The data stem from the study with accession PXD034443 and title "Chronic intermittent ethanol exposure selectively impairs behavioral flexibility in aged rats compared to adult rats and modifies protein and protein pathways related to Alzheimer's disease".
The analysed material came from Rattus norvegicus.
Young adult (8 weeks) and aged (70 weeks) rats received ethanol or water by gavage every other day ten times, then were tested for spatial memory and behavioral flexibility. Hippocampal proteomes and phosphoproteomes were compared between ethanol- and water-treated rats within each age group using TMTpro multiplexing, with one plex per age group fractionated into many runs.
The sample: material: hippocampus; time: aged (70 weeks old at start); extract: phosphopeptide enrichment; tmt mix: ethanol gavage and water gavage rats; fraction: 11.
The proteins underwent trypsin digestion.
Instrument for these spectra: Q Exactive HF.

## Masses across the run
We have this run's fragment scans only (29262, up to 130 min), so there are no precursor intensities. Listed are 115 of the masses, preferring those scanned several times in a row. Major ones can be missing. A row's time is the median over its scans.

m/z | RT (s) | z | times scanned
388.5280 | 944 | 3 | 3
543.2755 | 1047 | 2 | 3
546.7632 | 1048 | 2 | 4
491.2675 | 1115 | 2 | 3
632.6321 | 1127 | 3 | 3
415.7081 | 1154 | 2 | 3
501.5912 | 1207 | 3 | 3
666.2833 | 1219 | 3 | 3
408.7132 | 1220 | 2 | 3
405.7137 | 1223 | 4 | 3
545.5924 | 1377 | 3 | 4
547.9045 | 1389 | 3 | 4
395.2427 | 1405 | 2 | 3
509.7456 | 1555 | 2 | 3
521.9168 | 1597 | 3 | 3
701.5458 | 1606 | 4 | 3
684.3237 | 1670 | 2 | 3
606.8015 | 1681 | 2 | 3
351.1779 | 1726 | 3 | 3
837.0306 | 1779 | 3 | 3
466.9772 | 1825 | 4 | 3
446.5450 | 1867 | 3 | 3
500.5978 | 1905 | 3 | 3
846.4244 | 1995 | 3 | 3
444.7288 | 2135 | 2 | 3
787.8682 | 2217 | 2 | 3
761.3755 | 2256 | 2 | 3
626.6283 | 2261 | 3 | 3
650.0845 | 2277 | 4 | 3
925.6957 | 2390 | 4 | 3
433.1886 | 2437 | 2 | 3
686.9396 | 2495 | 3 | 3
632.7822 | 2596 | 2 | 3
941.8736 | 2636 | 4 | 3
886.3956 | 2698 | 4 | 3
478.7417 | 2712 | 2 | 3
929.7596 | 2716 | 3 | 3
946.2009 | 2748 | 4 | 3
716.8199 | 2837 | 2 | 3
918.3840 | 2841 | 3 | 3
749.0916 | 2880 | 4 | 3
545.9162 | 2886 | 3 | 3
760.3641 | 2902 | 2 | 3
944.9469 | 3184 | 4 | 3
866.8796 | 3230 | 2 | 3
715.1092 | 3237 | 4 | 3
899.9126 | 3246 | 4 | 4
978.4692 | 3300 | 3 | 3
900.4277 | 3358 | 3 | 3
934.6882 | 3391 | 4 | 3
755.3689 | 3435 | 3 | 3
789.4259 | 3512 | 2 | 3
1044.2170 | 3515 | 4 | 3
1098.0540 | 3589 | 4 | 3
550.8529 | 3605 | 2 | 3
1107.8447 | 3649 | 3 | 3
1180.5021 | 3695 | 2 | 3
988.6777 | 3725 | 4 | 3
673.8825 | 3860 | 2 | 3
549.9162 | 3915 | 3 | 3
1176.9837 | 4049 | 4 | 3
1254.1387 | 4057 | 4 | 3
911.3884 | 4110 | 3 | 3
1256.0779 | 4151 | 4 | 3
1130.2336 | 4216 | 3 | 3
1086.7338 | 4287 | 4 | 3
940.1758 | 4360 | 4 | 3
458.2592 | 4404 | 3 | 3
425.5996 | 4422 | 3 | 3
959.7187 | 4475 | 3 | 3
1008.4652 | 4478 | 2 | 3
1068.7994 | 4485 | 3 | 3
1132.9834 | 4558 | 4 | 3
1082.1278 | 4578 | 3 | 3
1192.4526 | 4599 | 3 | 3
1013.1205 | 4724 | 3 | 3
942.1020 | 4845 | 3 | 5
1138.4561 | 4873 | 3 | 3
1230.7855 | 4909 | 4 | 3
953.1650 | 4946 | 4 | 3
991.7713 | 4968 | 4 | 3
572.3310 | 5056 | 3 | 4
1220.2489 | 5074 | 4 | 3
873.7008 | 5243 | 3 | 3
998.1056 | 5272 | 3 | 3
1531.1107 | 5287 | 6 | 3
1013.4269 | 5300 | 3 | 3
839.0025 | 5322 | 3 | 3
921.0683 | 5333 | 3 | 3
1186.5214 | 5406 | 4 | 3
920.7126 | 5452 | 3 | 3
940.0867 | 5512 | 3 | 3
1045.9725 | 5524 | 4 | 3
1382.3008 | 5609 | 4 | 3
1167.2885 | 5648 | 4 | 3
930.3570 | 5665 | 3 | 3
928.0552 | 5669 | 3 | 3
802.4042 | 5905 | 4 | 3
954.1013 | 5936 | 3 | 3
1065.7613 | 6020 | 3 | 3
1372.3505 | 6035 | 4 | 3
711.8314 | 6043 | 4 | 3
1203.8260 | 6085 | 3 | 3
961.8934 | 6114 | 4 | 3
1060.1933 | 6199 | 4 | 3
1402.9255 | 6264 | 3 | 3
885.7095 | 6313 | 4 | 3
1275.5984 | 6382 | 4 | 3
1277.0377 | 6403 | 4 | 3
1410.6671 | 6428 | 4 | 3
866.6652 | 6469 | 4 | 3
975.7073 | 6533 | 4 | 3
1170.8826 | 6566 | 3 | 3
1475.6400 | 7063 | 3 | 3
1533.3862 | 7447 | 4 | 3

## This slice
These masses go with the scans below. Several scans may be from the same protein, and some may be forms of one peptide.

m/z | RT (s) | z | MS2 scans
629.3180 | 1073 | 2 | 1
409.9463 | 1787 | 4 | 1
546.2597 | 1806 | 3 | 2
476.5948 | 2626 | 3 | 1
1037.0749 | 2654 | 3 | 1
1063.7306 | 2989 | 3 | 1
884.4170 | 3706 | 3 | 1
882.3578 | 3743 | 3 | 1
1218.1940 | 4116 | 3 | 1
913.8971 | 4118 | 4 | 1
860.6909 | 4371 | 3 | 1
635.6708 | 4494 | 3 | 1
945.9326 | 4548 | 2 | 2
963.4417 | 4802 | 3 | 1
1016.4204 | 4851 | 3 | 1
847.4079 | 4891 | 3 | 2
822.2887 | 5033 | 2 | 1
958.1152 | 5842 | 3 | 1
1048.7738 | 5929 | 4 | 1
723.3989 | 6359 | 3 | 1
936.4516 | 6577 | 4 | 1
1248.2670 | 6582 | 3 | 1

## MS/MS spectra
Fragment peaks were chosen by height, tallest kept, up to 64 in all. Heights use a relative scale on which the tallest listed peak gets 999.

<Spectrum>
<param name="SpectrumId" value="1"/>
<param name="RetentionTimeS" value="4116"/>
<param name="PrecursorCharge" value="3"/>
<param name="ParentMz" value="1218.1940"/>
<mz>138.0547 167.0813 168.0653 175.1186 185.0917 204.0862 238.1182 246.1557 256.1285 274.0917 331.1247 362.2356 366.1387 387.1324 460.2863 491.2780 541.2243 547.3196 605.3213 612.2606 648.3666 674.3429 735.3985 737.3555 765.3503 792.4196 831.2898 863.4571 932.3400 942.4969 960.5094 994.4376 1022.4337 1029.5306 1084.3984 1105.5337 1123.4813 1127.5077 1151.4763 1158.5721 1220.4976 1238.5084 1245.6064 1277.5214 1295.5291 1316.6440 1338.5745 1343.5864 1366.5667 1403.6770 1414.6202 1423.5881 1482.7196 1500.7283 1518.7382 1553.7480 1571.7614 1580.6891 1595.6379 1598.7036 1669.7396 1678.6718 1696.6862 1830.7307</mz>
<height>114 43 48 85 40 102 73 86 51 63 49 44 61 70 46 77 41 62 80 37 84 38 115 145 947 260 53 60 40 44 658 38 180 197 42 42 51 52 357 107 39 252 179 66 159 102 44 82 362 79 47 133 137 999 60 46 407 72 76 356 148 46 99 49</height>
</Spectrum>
Proposed peptide: (+304.21)-GEGGC(+57.02)PC(+57.02)ESGAGGDTSTVAPSASES(+79.97)PAGSTSTLAR (secure, 99%)
From: Transmembrane protein 132A (Tmem132a, Q80WF4)
Assignments: 1500.7283 -> y(16)-H3PO4; 765.3503 -> b(5); 960.5094 -> y(10); 1571.7614 -> y(17)-H3PO4; 1366.5667 -> b(11); 1151.4763 -> b(8); 1598.7036 -> y(16); 792.4196 -> y(8); 1238.5084 -> b(9); 1029.5306 -> y(11)-H3PO4; 1022.4337 -> b(7); 1245.6064 -> y(13)-H3PO4; 1295.5291 -> b(10); 1669.7396 -> y(17); 737.3555 -> a(5); 1423.5881 -> b(12); 735.3985 -> y(7); 1158.5721 -> y(12)-H3PO4; 1316.6440 -> y(14)-H3PO4; 1696.6862 -> b(15); 246.1557 -> y(2); 175.1186 -> y(1); 648.3666 -> y(6); 1343.5864 -> y(13); 605.3213 -> b(4); 1403.6770 -> y(15)-H3PO4; 491.2780 -> b(2); 1595.6379 -> b(14); 238.1182 -> internal APS-H2O; 1580.6891 -> y(16)-H2O; 387.1324 -> internal PC(+57.02)E; 1277.5214 -> b(10)-H2O; 547.3196 -> y(5); 863.4571 -> y(9); 1127.5077 -> y(11); 1123.4813 -> a(8); 256.1285 -> internal APS; 331.1247 -> internal GGDT; 1414.6202 -> y(14); 1678.6718 -> b(15)-H2O; 460.2863 -> y(4); 362.2356 -> b(1); 1338.5745 -> a(11); 942.4969 -> y(10)-H2O; 167.0813 -> internal PS-H2O; 185.0917 -> internal PS; 1220.4976 -> b(9)-H2O; 994.4376 -> a(7)

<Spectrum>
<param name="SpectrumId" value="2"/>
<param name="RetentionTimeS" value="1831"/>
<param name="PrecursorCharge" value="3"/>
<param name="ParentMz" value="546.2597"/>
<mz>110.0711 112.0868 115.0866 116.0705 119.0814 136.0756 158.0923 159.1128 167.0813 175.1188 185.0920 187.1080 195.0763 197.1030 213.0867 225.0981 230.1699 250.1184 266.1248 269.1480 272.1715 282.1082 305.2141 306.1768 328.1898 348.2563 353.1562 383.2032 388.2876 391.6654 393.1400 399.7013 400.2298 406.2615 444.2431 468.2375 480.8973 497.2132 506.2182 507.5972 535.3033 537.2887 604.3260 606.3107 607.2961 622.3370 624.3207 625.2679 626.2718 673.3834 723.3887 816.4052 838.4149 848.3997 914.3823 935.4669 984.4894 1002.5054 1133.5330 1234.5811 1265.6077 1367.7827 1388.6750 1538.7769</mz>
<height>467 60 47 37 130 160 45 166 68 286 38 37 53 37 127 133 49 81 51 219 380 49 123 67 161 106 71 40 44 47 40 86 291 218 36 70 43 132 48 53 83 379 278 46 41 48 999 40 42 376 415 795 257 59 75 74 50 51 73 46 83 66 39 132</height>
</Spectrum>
Proposed peptide: (+304.21)-TES(+79.97)PDVSHQPR (secure, 99%)
From: Family with sequence similarity 114, member A2 (Fam114a2, A0ABK0LAK6)
Assignments: 624.3207 -> y(5); 816.4052 -> b(5)-H3PO4; 110.0711 -> H immonium; 723.3887 -> y(6); 272.1715 -> y(2); 537.2887 -> y(4); 400.2298 -> y(3); 175.1188 -> y(1); 604.3260 -> b(3)-H3PO4; 838.4149 -> y(7); 269.1480 -> y(4)^2+; 406.2615 -> b(1); 159.1128 -> internal VS-CO; 225.0981 -> internal SH; 213.0867 -> internal PD; 305.2141 -> intact tag; 535.3033 -> b(2); 914.3823 -> b(5); 935.4669 -> y(8); 1133.5330 -> y(10)-H3PO4; 353.1562 -> internal SHQ; 468.2375 -> y(8)^2+; 112.0868 -> R-NH3 immonium; 1002.5054 -> b(7)-H3PO4; 266.1248 -> internal HQ; 606.3107 -> y(5)-H2O; 158.0923 -> y(1)-NH3; 607.2961 -> y(5)-NH3; 383.2032 -> y(3)-NH3; 185.0920 -> internal PD-CO; 197.1030 -> internal SH-CO; 187.1080 -> internal VS

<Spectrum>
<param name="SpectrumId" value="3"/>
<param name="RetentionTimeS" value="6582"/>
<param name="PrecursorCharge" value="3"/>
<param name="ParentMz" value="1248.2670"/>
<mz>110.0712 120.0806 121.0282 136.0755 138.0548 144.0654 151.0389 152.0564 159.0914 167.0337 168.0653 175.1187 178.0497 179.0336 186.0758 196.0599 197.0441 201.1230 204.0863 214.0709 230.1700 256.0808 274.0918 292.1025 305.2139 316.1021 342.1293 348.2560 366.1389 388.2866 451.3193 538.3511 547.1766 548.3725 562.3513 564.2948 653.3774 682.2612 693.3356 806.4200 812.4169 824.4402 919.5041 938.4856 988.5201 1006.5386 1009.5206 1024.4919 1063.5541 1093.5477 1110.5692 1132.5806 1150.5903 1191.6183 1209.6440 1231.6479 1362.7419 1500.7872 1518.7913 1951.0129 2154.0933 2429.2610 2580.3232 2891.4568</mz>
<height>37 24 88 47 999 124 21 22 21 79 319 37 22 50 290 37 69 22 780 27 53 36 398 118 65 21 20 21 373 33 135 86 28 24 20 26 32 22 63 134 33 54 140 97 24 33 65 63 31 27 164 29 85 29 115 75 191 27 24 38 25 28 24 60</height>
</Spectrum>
Proposed peptide: (+304.21)-GSDELLSGSVLSS(+79.97)PNSNMSGMVVTANGNDSK(+304.21) (uncertain, 60%) or (+304.21)-GSDELLSGSVLSSPNSNMS(+79.97)GMVVTANGNDSK(+304.21) (outside chance, 15%) or (+304.21)-GSDELLSGSVLSSPNS(+79.97)NMSGMVVTANGNDSK(+304.21) (outside chance, 10%) or (+304.21)-GSDELLSGSVLS(+79.97)SPNSNMSGMVVTANGNDSK(+304.21) (outside chance, 10%)
The doubt is over which residue is modified.
From: Polypyrimidine tract-binding protein 2 (Ptbp2, Q66H20)
Assignments for the leading candidate: 1362.7419 -> b(11); 1110.5692 -> y(8); 919.5041 -> b(6); 451.3193 -> y(1); 806.4200 -> b(5); 1209.6440 -> y(9); 938.4856 -> y(6); 538.3511 -> y(2); 1150.5903 -> b(9); 1231.6479 -> b(10)-H2O; 305.2139 -> intact tag; 1009.5206 -> y(7); 693.3356 -> b(4); 824.4402 -> y(5); 1006.5386 -> b(7); 653.3774 -> y(3); 1063.5541 -> b(8); 1191.6183 -> y(9)-H2O; 1132.5806 -> b(9)-H2O; 1093.5477 -> y(8)-NH3; 564.2948 -> b(3); 988.5201 -> b(7)-H2O; 1518.7913 -> b(13)-H3PO4

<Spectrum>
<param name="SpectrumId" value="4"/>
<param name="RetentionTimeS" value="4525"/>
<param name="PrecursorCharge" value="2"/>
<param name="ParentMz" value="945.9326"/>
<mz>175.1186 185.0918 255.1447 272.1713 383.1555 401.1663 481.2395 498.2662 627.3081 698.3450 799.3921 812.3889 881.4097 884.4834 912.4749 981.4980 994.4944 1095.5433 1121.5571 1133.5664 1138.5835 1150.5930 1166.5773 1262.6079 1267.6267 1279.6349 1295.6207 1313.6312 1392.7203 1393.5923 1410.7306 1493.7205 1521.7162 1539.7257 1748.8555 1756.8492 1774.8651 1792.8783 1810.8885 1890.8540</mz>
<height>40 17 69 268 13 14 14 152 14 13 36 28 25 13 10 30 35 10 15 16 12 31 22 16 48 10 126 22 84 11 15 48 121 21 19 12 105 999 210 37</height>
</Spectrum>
Proposed peptide: (+42.01)-AATDLERIS(+79.97)NAEPEPR (secure, 99%)
From: Septin-8 (Septin8, B0BNF1)
Assignments: 272.1713 -> y(2); 498.2662 -> y(4); 1295.6207 -> b(12)-H3PO4; 1521.7162 -> b(14)-H3PO4; 1392.7203 -> y(12)-H3PO4; 255.1447 -> y(2)-NH3; 175.1186 -> y(1); 1890.8540 -> p; 799.3921 -> b(7); 994.4944 -> y(9)-H3PO4; 1150.5930 -> y(10)-H3PO4; 981.4980 -> b(9)-H3PO4; 812.3889 -> y(7); 881.4097 -> y(8)-H3PO4; 1166.5773 -> b(11)-H3PO4; 185.0918 -> b(2); 401.1663 -> b(4); 481.2395 -> y(4)-NH3; 627.3081 -> y(5); 698.3450 -> y(6); 884.4834 -> a(8); 383.1555 -> b(4)-H2O; 1393.5923 -> b(12); 912.4749 -> b(8); 1095.5433 -> b(10)-H3PO4; 1279.6349 -> y(11)-H3PO4

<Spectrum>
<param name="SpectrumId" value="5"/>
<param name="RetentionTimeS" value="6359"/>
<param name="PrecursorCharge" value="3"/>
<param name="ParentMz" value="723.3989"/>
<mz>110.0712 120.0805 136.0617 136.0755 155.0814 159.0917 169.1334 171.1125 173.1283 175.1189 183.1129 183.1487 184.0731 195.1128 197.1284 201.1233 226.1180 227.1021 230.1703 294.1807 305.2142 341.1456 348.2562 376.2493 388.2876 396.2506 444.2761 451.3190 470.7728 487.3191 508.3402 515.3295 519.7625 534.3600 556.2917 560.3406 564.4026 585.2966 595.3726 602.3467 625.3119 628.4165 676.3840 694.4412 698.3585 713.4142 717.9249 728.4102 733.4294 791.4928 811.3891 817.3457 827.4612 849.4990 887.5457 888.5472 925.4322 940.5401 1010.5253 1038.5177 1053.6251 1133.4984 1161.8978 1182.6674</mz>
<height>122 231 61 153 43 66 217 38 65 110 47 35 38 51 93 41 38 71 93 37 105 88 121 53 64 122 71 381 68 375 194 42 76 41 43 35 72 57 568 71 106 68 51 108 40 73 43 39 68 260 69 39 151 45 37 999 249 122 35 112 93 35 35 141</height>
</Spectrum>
Proposed peptide: (+304.21)-S(+79.97)LPENIIEPPVSGK(+304.21) (secure, 99%)
From: Pleckstrin homology and RhoGEF domain containing G3 (Plekhg3, A0ABK0LLV4)
Assignments: 888.5472 -> y(6); 595.3726 -> y(3); 451.3190 -> y(1); 487.3191 -> b(2)-H3PO4; 791.4928 -> y(5); 925.4322 -> b(5); 169.1334 -> internal PV-CO; 508.3402 -> y(2); 827.4612 -> b(5)-H3PO4; 1182.6674 -> b(8)-H3PO4; 940.5401 -> b(6)-H3PO4; 396.2506 -> y(5)^2+; 1038.5177 -> b(6); 694.4412 -> y(4); 305.2142 -> intact tag; 1053.6251 -> b(7)-H3PO4; 197.1284 -> internal PV; 341.1456 -> internal PEN; 713.4142 -> b(4)-H3PO4; 227.1021 -> internal PE; 811.3891 -> b(4); 585.2966 -> b(2); 195.1128 -> internal PP; 294.1807 -> internal PPV; 1010.5253 -> a(6)

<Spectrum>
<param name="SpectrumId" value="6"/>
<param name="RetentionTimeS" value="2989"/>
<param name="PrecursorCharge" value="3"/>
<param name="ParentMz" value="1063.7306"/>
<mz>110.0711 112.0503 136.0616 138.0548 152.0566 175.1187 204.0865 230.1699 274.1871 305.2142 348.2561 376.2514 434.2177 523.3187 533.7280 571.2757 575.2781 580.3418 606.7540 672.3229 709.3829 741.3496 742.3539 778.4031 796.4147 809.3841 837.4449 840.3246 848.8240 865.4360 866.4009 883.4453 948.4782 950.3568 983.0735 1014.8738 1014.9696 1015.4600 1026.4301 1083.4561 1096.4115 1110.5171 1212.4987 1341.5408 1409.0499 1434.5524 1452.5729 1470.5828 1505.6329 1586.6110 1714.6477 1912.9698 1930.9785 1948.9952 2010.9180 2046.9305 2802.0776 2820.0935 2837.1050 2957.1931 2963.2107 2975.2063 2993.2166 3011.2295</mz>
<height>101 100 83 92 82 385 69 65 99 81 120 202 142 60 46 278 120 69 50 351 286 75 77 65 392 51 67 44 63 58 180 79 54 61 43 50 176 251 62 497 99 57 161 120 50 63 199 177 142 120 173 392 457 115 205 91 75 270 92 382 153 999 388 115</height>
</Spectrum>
Proposed peptide: (+304.21)-AFGESST(+79.97)ES(+79.97)DEDEEEGC(+57.02)GHTHC(+57.02)VR (probable, 85%) or (+304.21)-AFGESS(+79.97)TES(+79.97)DEDEEEGC(+57.02)GHTHC(+57.02)VR (outside chance, 10%)
The doubt is over which residue is modified.
From: E3 ubiquitin-protein ligase PPP1R11 (Ppp1r11, Q6MFY6)
Assignments for the leading candidate: 1083.4561 -> y(9); 796.4147 -> b(5); 175.1187 -> y(1); 672.3229 -> y(5); 709.3829 -> b(4); 571.2757 -> y(4); 376.2514 -> b(1); 1452.5729 -> y(12)-H2O; 866.4009 -> y(7); 1470.5828 -> y(12); 1714.6477 -> y(14); 1212.4987 -> y(10); 434.2177 -> y(3); 1341.5408 -> y(11); 348.2561 -> a(1); 110.0711 -> H immonium; 274.1871 -> y(2); 305.2142 -> intact tag; 883.4453 -> b(6); 580.3418 -> b(3); 778.4031 -> b(5)-H2O; 848.8240 -> y(14)-H2O^2+; 1026.4301 -> y(8); 523.3187 -> b(2); 865.4360 -> b(6)-H2O; 809.3841 -> y(6); 606.7540 -> y(10)^2+

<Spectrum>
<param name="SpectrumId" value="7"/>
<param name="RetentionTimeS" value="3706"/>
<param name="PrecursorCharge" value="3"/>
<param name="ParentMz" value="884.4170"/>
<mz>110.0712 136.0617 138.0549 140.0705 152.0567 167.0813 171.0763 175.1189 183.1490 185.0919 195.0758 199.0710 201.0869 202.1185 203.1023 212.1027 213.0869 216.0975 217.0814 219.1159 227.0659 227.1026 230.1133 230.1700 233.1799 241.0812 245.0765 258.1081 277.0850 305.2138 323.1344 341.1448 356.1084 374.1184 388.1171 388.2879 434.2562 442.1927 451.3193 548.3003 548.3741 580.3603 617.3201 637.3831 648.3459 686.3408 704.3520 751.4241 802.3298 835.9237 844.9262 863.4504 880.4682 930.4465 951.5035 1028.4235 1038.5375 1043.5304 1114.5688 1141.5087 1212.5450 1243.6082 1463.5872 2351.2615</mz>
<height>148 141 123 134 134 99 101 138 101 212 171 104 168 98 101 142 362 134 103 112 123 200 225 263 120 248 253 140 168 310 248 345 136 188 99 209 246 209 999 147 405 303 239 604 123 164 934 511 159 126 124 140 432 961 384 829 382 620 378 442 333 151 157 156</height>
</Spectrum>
Proposed peptide: (+304.21)-ENSS(+79.97)PEIAEGSQSAENGEK(+304.21) (uncertain, 50%) or (+304.21)-ENS(+79.97)SPEIAEGSQSAENGEK(+304.21) (uncertain, 45%)
The doubt is over which residue is modified.
From: Glutamate-rich 5 (Erich5, F1M6T7)
Assignments for the leading candidate: 451.3193 -> y(1); 930.4465 -> b(6)-H3PO4; 704.3520 -> b(4)-H3PO4; 1028.4235 -> b(6); 1043.5304 -> b(7)-H3PO4; 637.3831 -> y(3); 751.4241 -> y(4); 1141.5087 -> b(7); 880.4682 -> y(5); 951.5035 -> y(6); 1038.5375 -> y(7); 1114.5688 -> b(8)-H3PO4; 1212.5450 -> b(8); 305.2138 -> intact tag; 580.3603 -> y(2); 434.2562 -> b(1); 617.3201 -> b(3)-H2O; 227.1026 -> internal PE; 201.0869 -> internal AE; 802.3298 -> b(4); 1243.6082 -> b(9)-H3PO4; 548.3003 -> b(2); 258.1081 -> internal AEG; 216.0975 -> internal SQ

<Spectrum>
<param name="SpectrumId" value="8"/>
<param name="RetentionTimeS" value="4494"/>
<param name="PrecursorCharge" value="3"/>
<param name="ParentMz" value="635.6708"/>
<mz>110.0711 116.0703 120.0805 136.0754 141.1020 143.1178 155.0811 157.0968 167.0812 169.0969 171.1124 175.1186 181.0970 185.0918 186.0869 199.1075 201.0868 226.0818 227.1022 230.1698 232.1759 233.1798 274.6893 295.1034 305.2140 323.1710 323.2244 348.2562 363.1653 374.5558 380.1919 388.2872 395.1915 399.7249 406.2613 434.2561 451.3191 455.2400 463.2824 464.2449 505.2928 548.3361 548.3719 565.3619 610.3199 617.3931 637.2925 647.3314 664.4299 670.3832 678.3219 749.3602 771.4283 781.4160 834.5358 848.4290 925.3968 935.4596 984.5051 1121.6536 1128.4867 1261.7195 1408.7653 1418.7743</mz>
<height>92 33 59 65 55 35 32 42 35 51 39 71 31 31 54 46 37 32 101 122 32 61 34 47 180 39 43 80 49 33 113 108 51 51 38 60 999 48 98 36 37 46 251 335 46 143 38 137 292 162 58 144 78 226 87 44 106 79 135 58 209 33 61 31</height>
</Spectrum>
Proposed peptide: (+304.21)-EPSGGS(+79.97)GTALVNK(+304.21) (outside chance, 25%) or (+304.21)-EPS(+79.97)GGSGTALVNK(+304.21) (outside chance, 25%) or (+304.21)-EPSGGSGT(+79.97)ALVNK(+304.21) (outside chance, 10%)
The doubt is over which residue is modified.
From: mRNA decay activator protein ZFP36 (Zfp36l2, D3ZHK9), if the peptide is right
Assignments for the leading candidate: 451.3191 -> y(1); 565.3619 -> y(2); 664.4299 -> y(3); 1128.4867 -> b(9); 305.2140 -> intact tag; 434.2561 -> b(1); 548.3361 -> y(2)-NH3; 406.2613 -> a(1)

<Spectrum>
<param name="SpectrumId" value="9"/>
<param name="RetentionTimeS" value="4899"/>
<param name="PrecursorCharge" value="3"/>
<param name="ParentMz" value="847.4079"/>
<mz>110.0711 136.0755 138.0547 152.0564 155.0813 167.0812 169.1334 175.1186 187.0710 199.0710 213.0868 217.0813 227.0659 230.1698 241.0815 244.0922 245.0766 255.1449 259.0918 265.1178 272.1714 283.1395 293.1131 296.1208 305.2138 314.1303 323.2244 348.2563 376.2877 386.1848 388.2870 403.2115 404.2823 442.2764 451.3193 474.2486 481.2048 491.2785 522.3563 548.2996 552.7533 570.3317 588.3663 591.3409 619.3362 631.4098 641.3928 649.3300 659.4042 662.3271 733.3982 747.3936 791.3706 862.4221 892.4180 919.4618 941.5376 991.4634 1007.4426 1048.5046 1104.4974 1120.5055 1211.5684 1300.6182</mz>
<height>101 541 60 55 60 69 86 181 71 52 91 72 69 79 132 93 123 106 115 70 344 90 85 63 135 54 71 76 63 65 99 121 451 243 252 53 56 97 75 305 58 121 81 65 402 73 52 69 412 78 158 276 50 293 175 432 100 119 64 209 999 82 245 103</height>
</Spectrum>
Proposed peptide: none found

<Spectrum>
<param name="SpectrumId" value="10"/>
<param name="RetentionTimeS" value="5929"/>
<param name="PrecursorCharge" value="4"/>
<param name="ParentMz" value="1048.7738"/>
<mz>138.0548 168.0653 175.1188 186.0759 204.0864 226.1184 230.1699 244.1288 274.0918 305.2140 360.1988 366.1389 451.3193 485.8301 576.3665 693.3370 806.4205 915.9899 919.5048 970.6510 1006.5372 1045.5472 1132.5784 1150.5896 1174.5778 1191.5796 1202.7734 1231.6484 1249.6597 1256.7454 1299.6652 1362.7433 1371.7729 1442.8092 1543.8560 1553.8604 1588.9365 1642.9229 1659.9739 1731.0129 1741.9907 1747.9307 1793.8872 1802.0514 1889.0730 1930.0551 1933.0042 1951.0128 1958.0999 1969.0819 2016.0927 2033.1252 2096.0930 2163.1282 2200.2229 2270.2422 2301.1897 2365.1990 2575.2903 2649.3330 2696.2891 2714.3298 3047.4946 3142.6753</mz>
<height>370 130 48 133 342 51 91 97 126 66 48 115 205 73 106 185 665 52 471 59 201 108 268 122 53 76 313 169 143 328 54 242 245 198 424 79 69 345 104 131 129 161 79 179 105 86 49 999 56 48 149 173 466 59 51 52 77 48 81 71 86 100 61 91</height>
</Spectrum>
Proposed peptide: (+304.21)-GSDELLSGSVLSSPNS(+79.97)NM(+15.99)SGMVVTAN(+0.98)GNDSK(+304.21)K(+304.21) (probable, 90%)
From: Polypyrimidine tract-binding protein 2 (Ptbp2, Q66H20)
Assignments: 806.4205 -> b(5); 919.5048 -> b(6); 1543.8560 -> y(9); 1642.9229 -> y(10); 1256.7454 -> y(6); 1132.5784 -> b(9)-H2O; 1371.7729 -> y(7); 1362.7433 -> b(11); 451.3193 -> y(1); 1006.5372 -> b(7); 1442.8092 -> y(8); 693.3370 -> b(4); 1231.6484 -> b(10)-H2O; 1249.6597 -> b(10); 1741.9907 -> y(11); 1150.5896 -> b(9); 1045.5472 -> b(8)-H2O; 244.1288 -> internal GSV; 1930.0551 -> y(13); 485.8301 -> y(3)^2+; 305.2140 -> intact tag; 970.6510 -> y(3); 226.1184 -> internal GSV-H2O

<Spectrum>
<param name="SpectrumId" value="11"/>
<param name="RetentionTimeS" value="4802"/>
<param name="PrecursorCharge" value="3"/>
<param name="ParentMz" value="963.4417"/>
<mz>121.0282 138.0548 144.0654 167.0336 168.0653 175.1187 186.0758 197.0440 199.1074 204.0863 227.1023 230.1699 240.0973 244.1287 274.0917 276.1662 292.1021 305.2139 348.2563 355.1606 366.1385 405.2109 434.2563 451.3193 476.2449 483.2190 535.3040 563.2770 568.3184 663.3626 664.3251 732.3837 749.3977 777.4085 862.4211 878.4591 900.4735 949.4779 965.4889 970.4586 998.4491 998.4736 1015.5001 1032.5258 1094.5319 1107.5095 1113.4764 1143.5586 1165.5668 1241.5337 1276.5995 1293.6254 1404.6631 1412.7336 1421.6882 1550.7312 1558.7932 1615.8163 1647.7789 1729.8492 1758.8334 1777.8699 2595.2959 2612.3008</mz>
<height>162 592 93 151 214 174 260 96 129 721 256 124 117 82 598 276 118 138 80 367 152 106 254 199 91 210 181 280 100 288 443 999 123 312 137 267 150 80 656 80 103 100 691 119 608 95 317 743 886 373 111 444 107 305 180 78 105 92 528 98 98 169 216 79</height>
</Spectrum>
Proposed peptide: (+304.21)-ETQS(+79.97)PADQPEQQAESTLTSAETR (secure, 99%)
From: Zinc finger protein 106 (Zfp106, A0A0G2K2F8)
Assignments: 732.3837 -> b(4)-H3PO4; 1165.5668 -> y(11); 1143.5586 -> b(8)-H3PO4; 1015.5001 -> b(7)-H3PO4; 965.4889 -> y(9); 1094.5319 -> y(10); 1647.7789 -> y(15); 1293.6254 -> y(12); 664.3251 -> y(6); 1241.5337 -> b(8); 355.1606 -> internal QPE; 1113.4764 -> b(7); 777.4085 -> y(7); 663.3626 -> b(3); 563.2770 -> y(5); 276.1662 -> y(2); 878.4591 -> y(8); 227.1023 -> internal PE; 434.2563 -> b(1); 483.2190 -> internal QPEQ; 535.3040 -> b(2); 1421.6882 -> y(13); 175.1187 -> y(1); 900.4735 -> b(6)-H3PO4; 305.2139 -> intact tag; 199.1074 -> internal PE-CO; 1276.5995 -> y(12)-NH3; 1404.6631 -> y(13)-NH3; 405.2109 -> y(3); 998.4491 -> b(6); 476.2449 -> y(4); 970.4586 -> a(6); 1550.7312 -> y(14)

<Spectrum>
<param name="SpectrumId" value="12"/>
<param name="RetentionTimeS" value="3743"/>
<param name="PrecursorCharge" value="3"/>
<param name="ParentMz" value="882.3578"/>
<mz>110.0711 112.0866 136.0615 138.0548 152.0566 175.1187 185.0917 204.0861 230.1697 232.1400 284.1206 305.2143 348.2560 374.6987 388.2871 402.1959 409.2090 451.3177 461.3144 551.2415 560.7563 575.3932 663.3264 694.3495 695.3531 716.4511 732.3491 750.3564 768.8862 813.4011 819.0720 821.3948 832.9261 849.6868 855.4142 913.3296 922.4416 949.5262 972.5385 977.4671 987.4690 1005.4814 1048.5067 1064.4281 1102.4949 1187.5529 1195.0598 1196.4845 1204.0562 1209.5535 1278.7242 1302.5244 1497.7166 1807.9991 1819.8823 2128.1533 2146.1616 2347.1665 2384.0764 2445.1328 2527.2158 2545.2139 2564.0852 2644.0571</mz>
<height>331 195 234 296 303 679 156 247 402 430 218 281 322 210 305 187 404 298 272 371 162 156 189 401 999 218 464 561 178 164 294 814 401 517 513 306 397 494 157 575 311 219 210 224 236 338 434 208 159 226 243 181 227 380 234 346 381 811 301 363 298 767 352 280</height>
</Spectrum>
Proposed peptide: (+304.21)-DGDRS(+79.97)PSEDEFLSC(+57.02)DSSSDR (probable, 90%)
From: Ubiquitin carboxyl-terminal hydrolase (Usp20, A6JU13)
Assignments: 175.1187 -> y(1); 409.2090 -> b(5)-H3PO4^2+; 551.2415 -> y(5); 913.3296 -> y(8); 305.2143 -> intact tag; 1064.4281 -> y(19)-H3PO4^2+; 374.6987 -> b(4)^2+; 112.0866 -> R-NH3 immonium; 1302.5244 -> y(11)

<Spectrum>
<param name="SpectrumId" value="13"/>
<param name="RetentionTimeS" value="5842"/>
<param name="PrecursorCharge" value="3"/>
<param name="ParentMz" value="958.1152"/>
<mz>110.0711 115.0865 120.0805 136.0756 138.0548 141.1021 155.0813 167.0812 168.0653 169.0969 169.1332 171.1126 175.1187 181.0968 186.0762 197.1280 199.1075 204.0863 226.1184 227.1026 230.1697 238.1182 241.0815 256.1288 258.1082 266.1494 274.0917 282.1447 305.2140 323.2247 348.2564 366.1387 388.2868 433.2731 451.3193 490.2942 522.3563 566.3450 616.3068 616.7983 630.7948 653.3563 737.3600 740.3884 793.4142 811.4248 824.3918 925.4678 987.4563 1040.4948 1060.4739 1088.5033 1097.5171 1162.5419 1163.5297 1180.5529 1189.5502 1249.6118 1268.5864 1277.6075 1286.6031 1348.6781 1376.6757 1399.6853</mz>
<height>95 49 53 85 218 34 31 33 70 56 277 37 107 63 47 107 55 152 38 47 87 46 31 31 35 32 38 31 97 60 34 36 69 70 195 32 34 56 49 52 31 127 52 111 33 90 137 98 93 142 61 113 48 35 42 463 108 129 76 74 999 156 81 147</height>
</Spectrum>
Proposed peptide: (+304.21)-QGYSANNGT(+79.97)PVLPTTYSSSMSGIR (probable, 90%)
From: Diphosphoinositol polyphosphate phosphohydrolase 1 (Nudt3, Q566C7)
Assignments: 1286.6031 -> y(12); 1399.6853 -> y(13); 824.3918 -> y(8); 653.3563 -> b(3); 1088.5033 -> y(10); 740.3884 -> b(4); 1189.5502 -> y(11); 175.1187 -> y(1); 925.4678 -> b(6); 305.2140 -> intact tag; 987.4563 -> y(9); 811.4248 -> b(5); 136.0756 -> Y immonium; 1268.5864 -> y(12)-H2O; 433.2731 -> b(1); 737.3600 -> y(7); 793.4142 -> b(5)-H2O; 490.2942 -> b(2)

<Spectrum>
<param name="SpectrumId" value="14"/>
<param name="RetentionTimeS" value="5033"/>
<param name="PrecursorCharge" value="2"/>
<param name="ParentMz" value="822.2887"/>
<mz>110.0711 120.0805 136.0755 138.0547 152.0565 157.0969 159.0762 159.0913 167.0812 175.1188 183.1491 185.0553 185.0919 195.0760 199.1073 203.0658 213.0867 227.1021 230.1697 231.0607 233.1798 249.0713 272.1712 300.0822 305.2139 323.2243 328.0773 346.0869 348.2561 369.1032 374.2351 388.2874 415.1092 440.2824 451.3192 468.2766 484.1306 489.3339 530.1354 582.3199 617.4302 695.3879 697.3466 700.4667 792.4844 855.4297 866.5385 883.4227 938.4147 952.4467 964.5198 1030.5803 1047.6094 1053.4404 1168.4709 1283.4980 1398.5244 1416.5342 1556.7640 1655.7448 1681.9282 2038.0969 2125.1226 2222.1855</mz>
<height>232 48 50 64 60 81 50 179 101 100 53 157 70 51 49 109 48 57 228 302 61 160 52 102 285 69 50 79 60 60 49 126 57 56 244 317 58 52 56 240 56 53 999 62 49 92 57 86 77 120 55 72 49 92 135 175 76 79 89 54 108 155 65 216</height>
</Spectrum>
Proposed peptide: (+304.21)-YNDWS(+79.97)DDDDD (secure, 99%)
From: Armadillo repeat-containing X-linked protein 3 (Armcx3, Q5XID7)
Assignments: 697.3466 -> b(3); 468.2766 -> b(1); 231.0607 -> y(2)-H2O; 305.2139 -> intact tag; 582.3199 -> b(2); 159.0913 -> W immonium; 249.0713 -> y(2); 952.4467 -> b(5)-H3PO4; 855.4297 -> a(4); 883.4227 -> b(4); 346.0869 -> y(3)-H2O; 440.2824 -> a(1); 136.0755 -> Y immonium

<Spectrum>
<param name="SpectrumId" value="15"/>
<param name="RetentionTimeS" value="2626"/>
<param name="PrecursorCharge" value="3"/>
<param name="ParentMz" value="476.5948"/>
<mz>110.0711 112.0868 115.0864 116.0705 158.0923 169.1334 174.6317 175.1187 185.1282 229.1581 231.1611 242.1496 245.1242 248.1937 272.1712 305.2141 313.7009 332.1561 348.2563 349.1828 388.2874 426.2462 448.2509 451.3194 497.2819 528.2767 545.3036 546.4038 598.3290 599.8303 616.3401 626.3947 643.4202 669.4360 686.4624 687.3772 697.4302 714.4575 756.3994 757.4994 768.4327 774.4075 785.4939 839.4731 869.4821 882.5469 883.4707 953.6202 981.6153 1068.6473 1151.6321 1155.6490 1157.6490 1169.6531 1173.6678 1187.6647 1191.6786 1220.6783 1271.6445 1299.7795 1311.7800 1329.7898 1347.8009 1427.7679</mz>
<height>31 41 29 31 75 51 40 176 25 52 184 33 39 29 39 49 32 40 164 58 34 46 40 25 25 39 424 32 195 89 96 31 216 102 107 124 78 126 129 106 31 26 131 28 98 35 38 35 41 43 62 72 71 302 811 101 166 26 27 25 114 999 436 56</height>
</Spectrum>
Proposed peptide: (+304.21)-RIS(+79.97)AAPVSSR (secure, 99%)
From: Phosphatidylinositol-4-phosphate 3-kinase, catalytic subunit type 2 beta (Pik3c2b, A0A0G2K1Q0)
Assignments: 545.3036 -> y(5); 643.4202 -> b(3)-H3PO4; 598.3290 -> y(6)-H2O; 231.1611 -> b(1)^2+; 175.1187 -> y(1); 785.4939 -> b(5)-H3PO4; 756.3994 -> y(8)-H3PO4; 714.4575 -> b(4)-H3PO4; 687.3772 -> y(7); 869.4821 -> y(9)-H3PO4; 616.3401 -> y(6); 158.0923 -> y(1)-NH3; 349.1828 -> y(3); 1427.7679 -> p; 305.2141 -> intact tag; 1068.6473 -> b(8)-H3PO4; 112.0868 -> R-NH3 immonium; 981.6153 -> b(7)-H3PO4; 332.1561 -> y(3)-NH3; 448.2509 -> y(4); 245.1242 -> y(2)-NH3; 528.2767 -> y(5)-NH3; 883.4707 -> b(5); 882.5469 -> b(6)-H3PO4; 546.4038 -> a(2)

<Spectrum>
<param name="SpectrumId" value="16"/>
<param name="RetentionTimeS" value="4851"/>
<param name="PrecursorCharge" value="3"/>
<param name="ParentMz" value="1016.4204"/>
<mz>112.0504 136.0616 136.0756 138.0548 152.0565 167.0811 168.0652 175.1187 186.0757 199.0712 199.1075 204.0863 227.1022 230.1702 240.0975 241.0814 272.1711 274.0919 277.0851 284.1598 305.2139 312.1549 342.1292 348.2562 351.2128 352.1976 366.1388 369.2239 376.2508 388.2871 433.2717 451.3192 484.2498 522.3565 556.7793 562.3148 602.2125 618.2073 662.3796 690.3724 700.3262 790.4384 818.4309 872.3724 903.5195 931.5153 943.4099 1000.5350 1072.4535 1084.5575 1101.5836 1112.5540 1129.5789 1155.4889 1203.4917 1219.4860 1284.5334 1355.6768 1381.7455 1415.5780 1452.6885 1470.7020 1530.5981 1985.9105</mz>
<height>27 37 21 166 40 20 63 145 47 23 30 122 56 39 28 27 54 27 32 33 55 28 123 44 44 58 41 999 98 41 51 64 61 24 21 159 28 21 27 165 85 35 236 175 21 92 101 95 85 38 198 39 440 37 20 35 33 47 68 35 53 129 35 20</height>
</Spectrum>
Proposed peptide: (+304.21)-AGEQQLS(+79.97)EPEDMEM(+15.99)EAGDTDDPPR (uncertain, 60%) or (+304.21)-AGEQQLS(+79.97)EPEDM(+15.99)EMEAGDTDDPPR (outside chance, 35%)
The doubt is over which residue is modified.
From: Ubiquitin carboxyl-terminal hydrolase 7 (Usp7, Q4VSI4)
Assignments for the leading candidate: 369.2239 -> y(3); 1129.5789 -> b(8)-H3PO4; 818.4309 -> b(5); 872.3724 -> y(8); 690.3724 -> b(4); 562.3148 -> b(3); 175.1187 -> y(1); 1470.7020 -> b(11)-H3PO4; 342.1292 -> internal PED; 943.4099 -> y(9); 376.2508 -> b(1); 1000.5350 -> b(7)-H3PO4; 931.5153 -> b(6); 1072.4535 -> y(10); 700.3262 -> y(6); 484.2498 -> y(4); 352.1976 -> y(3)-NH3; 227.1022 -> internal EP; 305.2139 -> intact tag; 272.1711 -> y(2); 433.2717 -> b(2); 1355.6768 -> b(10)-H3PO4; 348.2562 -> a(1); 351.2128 -> y(3)-H2O; 1155.4889 -> y(11)-CH4SO; 1415.5780 -> y(13)-CH4SO; 790.4384 -> a(5); 1219.4860 -> y(11); 1530.5981 -> y(14)-CH4SO; 1284.5334 -> y(12)-CH4SO; 277.0851 -> internal EM(+15.99); 199.1075 -> internal EP-CO; 602.2125 -> internal PEDME; 662.3796 -> a(4); 903.5195 -> a(6)

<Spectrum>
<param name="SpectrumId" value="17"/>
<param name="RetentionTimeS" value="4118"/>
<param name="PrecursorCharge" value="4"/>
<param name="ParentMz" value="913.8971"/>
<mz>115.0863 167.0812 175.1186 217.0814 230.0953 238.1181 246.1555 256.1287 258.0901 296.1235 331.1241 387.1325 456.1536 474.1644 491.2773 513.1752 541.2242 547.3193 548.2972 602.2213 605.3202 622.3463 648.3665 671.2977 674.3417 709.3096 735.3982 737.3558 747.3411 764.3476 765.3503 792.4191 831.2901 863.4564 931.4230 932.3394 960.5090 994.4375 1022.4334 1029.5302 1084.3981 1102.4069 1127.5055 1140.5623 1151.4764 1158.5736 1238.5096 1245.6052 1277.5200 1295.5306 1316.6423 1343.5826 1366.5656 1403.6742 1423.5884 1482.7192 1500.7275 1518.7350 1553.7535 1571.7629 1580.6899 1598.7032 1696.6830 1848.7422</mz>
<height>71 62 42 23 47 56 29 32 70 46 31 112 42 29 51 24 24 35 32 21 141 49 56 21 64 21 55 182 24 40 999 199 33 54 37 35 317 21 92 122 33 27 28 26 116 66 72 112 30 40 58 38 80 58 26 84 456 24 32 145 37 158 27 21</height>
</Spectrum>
The same neutral mass as scan 1, in a different charge state and at about the same time. Recurring here: scan 1's y(6), y(7), y(8), y(9), y(10), y(11), y(13) and y(16).
Proposed peptide: (+304.21)-GEGGC(+57.02)PC(+57.02)ESGAGGDTSTVAPSASES(+79.97)PAGSTSTLAR (secure, 99%)
From: Transmembrane protein 132A (Tmem132a, Q80WF4)
Assignments: 765.3503 -> b(5); 1500.7275 -> y(16)-H3PO4; 960.5090 -> y(10); 792.4191 -> y(8); 737.3558 -> a(5); 1598.7032 -> y(16); 1571.7629 -> y(17)-H3PO4; 605.3202 -> b(4); 1029.5302 -> y(11)-H3PO4; 1151.4764 -> b(8); 387.1325 -> internal PC(+57.02)E; 1245.6052 -> y(13)-H3PO4; 1022.4334 -> b(7); 1366.5656 -> b(11); 1238.5096 -> b(9); 258.0901 -> internal C(+57.02)P; 1158.5736 -> y(12)-H3PO4; 1316.6423 -> y(14)-H3PO4; 1403.6742 -> y(15)-H3PO4; 648.3665 -> y(6); 238.1181 -> internal APS-H2O; 735.3982 -> y(7); 863.4564 -> y(9); 491.2773 -> b(2); 230.0953 -> internal C(+57.02)P-CO; 175.1186 -> y(1); 1295.5306 -> b(10); 1343.5826 -> y(13); 1580.6899 -> y(16)-H2O; 547.3193 -> y(5); 548.2972 -> b(3); 256.1287 -> internal APS; 331.1241 -> internal GGDT; 1277.5200 -> b(10)-H2O; 246.1555 -> y(2); 474.1644 -> internal PC(+57.02)ES; 1127.5055 -> y(11); 1696.6830 -> b(15); 1423.5884 -> b(12); 747.3411 -> b(5)-H2O; 217.0814 -> internal ES; 994.4375 -> a(7); 602.2213 -> internal PC(+57.02)ESGA

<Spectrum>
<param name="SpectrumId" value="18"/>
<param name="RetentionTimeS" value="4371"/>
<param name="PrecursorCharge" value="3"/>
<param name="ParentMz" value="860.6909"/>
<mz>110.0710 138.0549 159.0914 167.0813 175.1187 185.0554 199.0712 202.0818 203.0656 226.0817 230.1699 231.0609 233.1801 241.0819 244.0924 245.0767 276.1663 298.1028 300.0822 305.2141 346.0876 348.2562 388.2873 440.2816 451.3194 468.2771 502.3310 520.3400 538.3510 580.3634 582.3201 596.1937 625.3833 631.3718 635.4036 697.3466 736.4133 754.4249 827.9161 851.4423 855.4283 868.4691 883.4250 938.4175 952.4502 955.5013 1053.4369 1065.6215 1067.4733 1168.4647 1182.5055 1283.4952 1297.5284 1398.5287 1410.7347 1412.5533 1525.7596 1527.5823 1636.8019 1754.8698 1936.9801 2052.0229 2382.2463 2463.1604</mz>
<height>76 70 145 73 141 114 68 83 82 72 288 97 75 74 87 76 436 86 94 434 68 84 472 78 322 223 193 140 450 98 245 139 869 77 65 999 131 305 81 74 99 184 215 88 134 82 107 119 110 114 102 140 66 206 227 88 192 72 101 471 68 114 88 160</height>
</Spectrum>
Against scan 14, this peptide measures about 936.49 Da heavier. Shared peaks include that scan's b(1), b(2), b(3) and b(4).
Proposed peptide: (+304.21)-YNDWS(+79.97)DDDDDSNESK(+304.21)S (secure, 99%)
From: Armadillo repeat-containing X-linked protein 3 (Armcx3, Q5XID7)
Assignments: 697.3466 -> b(3); 625.3833 -> y(3); 538.3510 -> y(2); 305.2141 -> intact tag; 754.4249 -> y(4); 582.3201 -> b(2); 468.2771 -> b(1); 883.4250 -> b(4); 868.4691 -> y(5); 159.0914 -> W immonium; 520.3400 -> y(2)-H2O; 952.4502 -> b(5)-H3PO4; 736.4133 -> y(4)-H2O; 185.0554 -> internal DS-H2O; 1067.4733 -> b(6)-H3PO4; 1182.5055 -> b(7)-H3PO4; 855.4283 -> a(4); 231.0609 -> internal DD; 1412.5533 -> b(9)-H3PO4; 244.0924 -> internal NE; 202.0818 -> internal SN; 203.0656 -> internal DS; 955.5013 -> y(6); 440.2816 -> a(1); 851.4423 -> y(5)-NH3; 226.0817 -> internal NE-H2O; 1527.5823 -> b(10)-H3PO4; 346.0876 -> internal DDD; 1297.5284 -> b(8)-H3PO4

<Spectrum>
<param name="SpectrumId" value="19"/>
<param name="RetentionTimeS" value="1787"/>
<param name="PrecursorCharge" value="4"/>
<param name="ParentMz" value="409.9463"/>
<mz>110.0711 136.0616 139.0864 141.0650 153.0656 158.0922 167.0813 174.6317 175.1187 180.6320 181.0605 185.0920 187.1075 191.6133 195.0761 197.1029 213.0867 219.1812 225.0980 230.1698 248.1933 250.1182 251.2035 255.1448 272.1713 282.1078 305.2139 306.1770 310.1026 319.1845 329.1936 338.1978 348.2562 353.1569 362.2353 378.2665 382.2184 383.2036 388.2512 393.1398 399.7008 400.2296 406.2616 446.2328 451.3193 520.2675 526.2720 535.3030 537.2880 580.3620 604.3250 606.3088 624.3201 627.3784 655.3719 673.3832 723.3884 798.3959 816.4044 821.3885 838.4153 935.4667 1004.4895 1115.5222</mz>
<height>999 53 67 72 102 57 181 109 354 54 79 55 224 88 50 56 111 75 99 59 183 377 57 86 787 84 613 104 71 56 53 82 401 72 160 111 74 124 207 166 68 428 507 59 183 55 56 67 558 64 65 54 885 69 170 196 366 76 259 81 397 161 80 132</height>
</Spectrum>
Same neutral mass as scan 2, in a different charge state. The peaks in common include scan 2's y(1), y(2), y(3), y(4), y(5), y(6), y(7) and y(8).
Proposed peptide: (+304.21)-TES(+79.97)PDVSHQPR (secure, 99%)
From: Family with sequence similarity 114, member A2 (Fam114a2, A0ABK0LAK6)
Assignments: 110.0711 -> H immonium; 624.3201 -> y(5); 272.1713 -> y(2); 305.2139 -> intact tag; 537.2880 -> y(4); 406.2616 -> b(1); 400.2296 -> y(3); 838.4153 -> y(7); 723.3884 -> y(6); 175.1187 -> y(1); 816.4044 -> b(5)-H3PO4; 187.1075 -> internal VS; 935.4667 -> y(8); 383.2036 -> y(3)-NH3; 213.0867 -> internal PD; 378.2665 -> a(1); 225.0980 -> internal SH; 255.1448 -> y(2)-NH3; 821.3885 -> y(7)-NH3; 1004.4895 -> y(9)-H3PO4; 382.2184 -> y(3)-H2O; 353.1569 -> internal SHQ; 535.3030 -> b(2); 604.3250 -> b(3)-H3PO4; 158.0922 -> y(1)-NH3; 197.1029 -> internal SH-CO; 185.0920 -> internal PD-CO; 606.3088 -> y(5)-H2O

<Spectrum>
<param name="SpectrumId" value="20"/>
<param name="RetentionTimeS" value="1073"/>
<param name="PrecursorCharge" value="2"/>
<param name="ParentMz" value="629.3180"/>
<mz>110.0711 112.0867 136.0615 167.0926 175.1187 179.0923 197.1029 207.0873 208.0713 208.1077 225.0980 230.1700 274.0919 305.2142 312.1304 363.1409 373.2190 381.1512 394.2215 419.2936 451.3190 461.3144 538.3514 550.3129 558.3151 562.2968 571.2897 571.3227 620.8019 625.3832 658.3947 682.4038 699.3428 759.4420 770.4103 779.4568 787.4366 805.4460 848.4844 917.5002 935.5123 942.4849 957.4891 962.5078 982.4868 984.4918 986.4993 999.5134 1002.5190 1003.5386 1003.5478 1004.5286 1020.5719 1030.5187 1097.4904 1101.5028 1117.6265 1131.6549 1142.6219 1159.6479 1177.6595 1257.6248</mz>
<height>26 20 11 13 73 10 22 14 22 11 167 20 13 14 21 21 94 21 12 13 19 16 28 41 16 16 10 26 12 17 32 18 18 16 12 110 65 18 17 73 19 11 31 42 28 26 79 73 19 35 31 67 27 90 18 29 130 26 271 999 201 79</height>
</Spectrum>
Proposed peptide: (+304.21)-RQS(+79.97)EPTR (probable, 90%)
From: Pleckstrin homology and RhoGEF domain containing G3 (Plekhg3, A0ABK0LLV4)
Assignments: 373.2190 -> y(3); 1257.6248 -> p; 175.1187 -> y(1); 787.4366 -> b(4)-H3PO4; 658.3947 -> b(3)-H3PO4; 982.4868 -> b(5); 112.0867 -> R-NH3 immonium; 699.3428 -> y(6)-H3PO4; 461.3144 -> b(1); 305.2142 -> intact tag; 394.2215 -> b(4)-H3PO4^2+; 620.8019 -> p-NH3^2+; 571.2897 -> y(5)-H3PO4

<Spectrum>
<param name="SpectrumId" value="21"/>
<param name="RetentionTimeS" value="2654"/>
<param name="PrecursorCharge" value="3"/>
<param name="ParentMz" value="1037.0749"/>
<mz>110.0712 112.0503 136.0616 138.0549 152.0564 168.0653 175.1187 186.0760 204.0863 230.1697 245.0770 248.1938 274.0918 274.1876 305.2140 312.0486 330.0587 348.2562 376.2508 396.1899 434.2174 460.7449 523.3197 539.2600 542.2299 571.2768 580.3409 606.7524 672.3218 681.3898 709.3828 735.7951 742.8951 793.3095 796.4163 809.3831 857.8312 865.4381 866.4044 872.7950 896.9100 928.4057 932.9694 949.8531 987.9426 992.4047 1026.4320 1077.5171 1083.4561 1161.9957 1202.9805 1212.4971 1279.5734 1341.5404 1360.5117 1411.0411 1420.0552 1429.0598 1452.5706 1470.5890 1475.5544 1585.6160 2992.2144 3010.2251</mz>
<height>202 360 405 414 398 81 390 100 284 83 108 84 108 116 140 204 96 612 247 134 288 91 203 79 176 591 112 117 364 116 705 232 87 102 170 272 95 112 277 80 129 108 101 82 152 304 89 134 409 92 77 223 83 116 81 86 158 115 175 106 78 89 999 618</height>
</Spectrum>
Proposed peptide: (+304.21)-AFGESSTES(+79.97)DEDEEEGC(+57.02)GHTHC(+57.02)VR (uncertain, 45%) or (+304.21)-AFGESS(+79.97)TESDEDEEEGC(+57.02)GHTHC(+57.02)VR (uncertain, 40%) or (+304.21)-AFGESST(+79.97)ESDEDEEEGC(+57.02)GHTHC(+57.02)VR (outside chance, 10%)
The doubt is over which residue is modified.
From: E3 ubiquitin-protein ligase PPP1R11 (Ppp1r11, Q6MFY6)
Assignments for the leading candidate: 709.3828 -> b(4); 348.2562 -> a(1); 571.2768 -> y(4); 1083.4561 -> y(9); 175.1187 -> y(1); 672.3218 -> y(5); 434.2174 -> y(3); 866.4044 -> y(7); 809.3831 -> y(6); 376.2508 -> b(1); 735.7951 -> y(12)^2+; 1212.4971 -> y(10); 523.3197 -> b(2); 110.0712 -> H immonium; 542.2299 -> y(9)^2+; 1452.5706 -> y(12)-H2O; 796.4163 -> b(5); 305.2140 -> intact tag; 396.1899 -> y(6)-H2O^2+; 606.7524 -> y(10)^2+; 274.1876 -> y(2); 1341.5404 -> y(11); 681.3898 -> a(4); 865.4381 -> b(6)-H2O; 580.3409 -> b(3); 245.0770 -> internal DE; 1470.5890 -> y(12); 793.3095 -> y(13)^2+; 857.8312 -> y(14)^2+; 1026.4320 -> y(8); 1585.6160 -> y(13); 949.8531 -> y(16)-H3PO4^2+

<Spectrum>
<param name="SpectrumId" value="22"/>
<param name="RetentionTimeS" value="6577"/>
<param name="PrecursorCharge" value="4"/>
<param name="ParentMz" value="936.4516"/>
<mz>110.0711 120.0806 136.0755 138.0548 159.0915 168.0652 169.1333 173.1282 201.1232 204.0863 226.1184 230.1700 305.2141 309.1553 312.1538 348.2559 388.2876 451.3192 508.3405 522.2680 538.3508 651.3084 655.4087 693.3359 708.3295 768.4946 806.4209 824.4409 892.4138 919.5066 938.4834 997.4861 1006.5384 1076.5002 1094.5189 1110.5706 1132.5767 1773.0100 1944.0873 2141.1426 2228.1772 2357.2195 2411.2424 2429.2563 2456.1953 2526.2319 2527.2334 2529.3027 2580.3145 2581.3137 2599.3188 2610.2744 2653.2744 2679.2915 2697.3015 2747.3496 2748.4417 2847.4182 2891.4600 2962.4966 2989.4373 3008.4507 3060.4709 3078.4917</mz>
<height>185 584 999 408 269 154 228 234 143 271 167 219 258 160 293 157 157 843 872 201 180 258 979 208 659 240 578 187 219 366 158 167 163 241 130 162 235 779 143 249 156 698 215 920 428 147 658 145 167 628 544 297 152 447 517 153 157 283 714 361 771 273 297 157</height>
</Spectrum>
Proposed peptide: (+304.21)-GSDELLSGS(+79.97)VLSSPNSNMSGMVVTANGNDSK(+304.21) (uncertain, 40%) or (+304.21)-GSDELLSGSVLSS(+79.97)PNSNMSGMVVTANGNDSK(+304.21) (outside chance, 30%) or (+304.21)-GSDELLSGSVLS(+79.97)SPNSNMSGMVVTANGNDSK(+304.21) (outside chance, 5%) or (+304.21)-GSDELLSGSVLSSPNS(+79.97)NMSGMVVTANGNDSK(+304.21) (outside chance, 5%)
The doubt is over which residue is modified.
From: Polypyrimidine tract-binding protein 2 (Ptbp2, Q66H20), if the peptide is right
Assignments for the leading candidate: 451.3192 -> y(1); 806.4209 -> b(5); 919.5066 -> b(6); 305.2141 -> intact tag; 1132.5767 -> b(9)-H3PO4; 693.3359 -> b(4); 824.4409 -> y(5); 538.3508 -> y(2); 1006.5384 -> b(7); 1110.5706 -> y(8); 938.4834 -> y(6)

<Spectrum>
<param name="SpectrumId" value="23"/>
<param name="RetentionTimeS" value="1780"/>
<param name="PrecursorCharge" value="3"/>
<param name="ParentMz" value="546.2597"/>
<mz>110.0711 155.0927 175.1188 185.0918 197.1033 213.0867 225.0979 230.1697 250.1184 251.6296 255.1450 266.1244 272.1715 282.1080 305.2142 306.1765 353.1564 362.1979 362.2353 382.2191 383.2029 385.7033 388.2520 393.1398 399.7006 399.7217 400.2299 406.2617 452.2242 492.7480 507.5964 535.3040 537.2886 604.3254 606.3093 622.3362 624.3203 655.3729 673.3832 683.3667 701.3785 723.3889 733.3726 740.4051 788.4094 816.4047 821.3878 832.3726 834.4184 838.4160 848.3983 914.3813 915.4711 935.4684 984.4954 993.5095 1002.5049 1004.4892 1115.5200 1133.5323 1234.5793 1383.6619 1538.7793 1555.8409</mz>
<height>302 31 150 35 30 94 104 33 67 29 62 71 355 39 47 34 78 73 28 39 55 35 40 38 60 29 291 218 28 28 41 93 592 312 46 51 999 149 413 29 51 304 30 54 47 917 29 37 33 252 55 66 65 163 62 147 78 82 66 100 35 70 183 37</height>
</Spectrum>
Same precursor as scan 2. Shared peaks include that scan's y(1), y(2), y(3), y(4), y(5), y(6), y(7) and y(8).
Proposed peptide: (+304.21)-TES(+79.97)PDVSHQPR (secure, 99%)
From: Family with sequence similarity 114, member A2 (Fam114a2, A0ABK0LAK6)
Assignments: 624.3203 -> y(5); 816.4047 -> b(5)-H3PO4; 537.2886 -> y(4); 272.1715 -> y(2); 604.3254 -> b(3)-H3PO4; 723.3889 -> y(6); 110.0711 -> H immonium; 400.2299 -> y(3); 838.4160 -> y(7); 406.2617 -> b(1); 935.4684 -> y(8); 175.1188 -> y(1); 225.0979 -> internal SH; 1133.5323 -> y(10)-H3PO4; 213.0867 -> internal PD; 535.3040 -> b(2); 1004.4892 -> y(9)-H3PO4; 353.1564 -> internal SHQ; 1002.5049 -> b(7)-H3PO4; 362.1979 -> y(6)^2+; 266.1244 -> internal HQ; 914.3813 -> b(5); 915.4711 -> b(6)-H3PO4; 255.1450 -> y(2)-NH3; 383.2029 -> y(3)-NH3; 701.3785 -> b(4)-H3PO4; 305.2142 -> intact tag; 606.3093 -> y(5)-H2O; 382.2191 -> y(3)-H2O; 185.0918 -> internal PD-CO; 197.1033 -> internal SH-CO; 821.3878 -> y(7)-NH3; 452.2242 -> internal VSHQ

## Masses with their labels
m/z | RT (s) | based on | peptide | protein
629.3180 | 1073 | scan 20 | (+304.21)-RQS(+79.97)EPTR | Plekhg3
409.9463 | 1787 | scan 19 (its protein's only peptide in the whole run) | (+304.21)-TES(+79.97)PDVSHQPR | Fam114a2 (rests on one peptide)
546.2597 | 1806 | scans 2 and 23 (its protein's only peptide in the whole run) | (+304.21)-TES(+79.97)PDVSHQPR | Fam114a2 (rests on one peptide)
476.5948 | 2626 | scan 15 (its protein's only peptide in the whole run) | (+304.21)-RIS(+79.97)AAPVSSR | Pik3c2b (rests on one peptide)
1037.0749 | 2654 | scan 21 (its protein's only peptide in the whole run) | (+304.21)-AFGESSTES(+79.97)DEDEEEGC(+57.02)GHTHC(+57.02)VR (site uncertain) | Ppp1r11 (rests on one peptide)
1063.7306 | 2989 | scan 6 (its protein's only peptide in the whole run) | (+304.21)-AFGESST(+79.97)ES(+79.97)DEDEEEGC(+57.02)GHTHC(+57.02)VR (site uncertain) | Ppp1r11 (rests on one peptide)
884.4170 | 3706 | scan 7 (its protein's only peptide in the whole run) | (+304.21)-ENSS(+79.97)PEIAEGSQSAENGEK(+304.21) (site uncertain) | Erich5 (rests on one peptide)
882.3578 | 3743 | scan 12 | (+304.21)-DGDRS(+79.97)PSEDEFLSC(+57.02)DSSSDR | Usp20
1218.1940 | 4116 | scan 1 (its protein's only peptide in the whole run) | (+304.21)-GEGGC(+57.02)PC(+57.02)ESGAGGDTSTVAPSASES(+79.97)PAGSTSTLAR | Tmem132a (rests on one peptide)
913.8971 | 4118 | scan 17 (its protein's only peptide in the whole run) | (+304.21)-GEGGC(+57.02)PC(+57.02)ESGAGGDTSTVAPSASES(+79.97)PAGSTSTLAR | Tmem132a (rests on one peptide)
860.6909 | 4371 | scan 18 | (+304.21)-YNDWS(+79.97)DDDDDSNESK(+304.21)S | Armcx3
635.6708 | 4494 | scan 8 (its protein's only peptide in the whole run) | (+304.21)-EPSGGS(+79.97)GTALVNK(+304.21) (only a guess) | Zfp36l2, if the peptide is right (rests on one peptide)
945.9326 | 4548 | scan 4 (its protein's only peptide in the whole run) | (+42.01)-AATDLERIS(+79.97)NAEPEPR | Septin8 (rests on one peptide)
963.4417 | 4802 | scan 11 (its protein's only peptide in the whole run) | (+304.21)-ETQS(+79.97)PADQPEQQAESTLTSAETR | Zfp106 (rests on one peptide)
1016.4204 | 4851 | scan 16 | (+304.21)-AGEQQLS(+79.97)EPEDMEM(+15.99)EAGDTDDPPR (site uncertain) | Usp7
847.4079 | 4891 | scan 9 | unknown | -
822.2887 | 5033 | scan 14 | (+304.21)-YNDWS(+79.97)DDDDD | Armcx3
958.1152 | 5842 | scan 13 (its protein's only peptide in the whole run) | (+304.21)-QGYSANNGT(+79.97)PVLPTTYSSSMSGIR | Nudt3 (rests on one peptide)
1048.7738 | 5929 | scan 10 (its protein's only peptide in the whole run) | (+304.21)-GSDELLSGSVLSSPNS(+79.97)NM(+15.99)SGMVVTAN(+0.98)GNDSK(+304.21)K(+304.21) | Ptbp2 (rests on one peptide)
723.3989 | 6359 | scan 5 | (+304.21)-S(+79.97)LPENIIEPPVSGK(+304.21) | Plekhg3
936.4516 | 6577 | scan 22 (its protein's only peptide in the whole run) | (+304.21)-GSDELLSGS(+79.97)VLSSPNSNMSGMVVTANGNDSK(+304.21) (only a guess) | Ptbp2, if the peptide is right (rests on one peptide)
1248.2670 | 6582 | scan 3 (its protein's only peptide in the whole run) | (+304.21)-GSDELLSGSVLSS(+79.97)PNSNMSGMVVTANGNDSK(+304.21) (site uncertain) | Ptbp2 (rests on one peptide)

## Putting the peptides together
- Scans 3 and 10: 2 peptides of Polypyrimidine tract-binding protein 2 (Ptbp2, Q66H20). These scans cover residues 15-46 of its 531 residues. Scan 22 may belong here too.
- Scans 5 and 20: 2 peptides of Pleckstrin homology and RhoGEF domain containing G3 (Plekhg3, A0ABK0LLV4). These scans cover residues 525-531 and 1286-1299 of its 1426 residues.
- Scans 14 and 18: 2 peptides of Armadillo repeat-containing X-linked protein 3 (Armcx3, Q5XID7). These scans cover residues 57-72 of its 379 residues.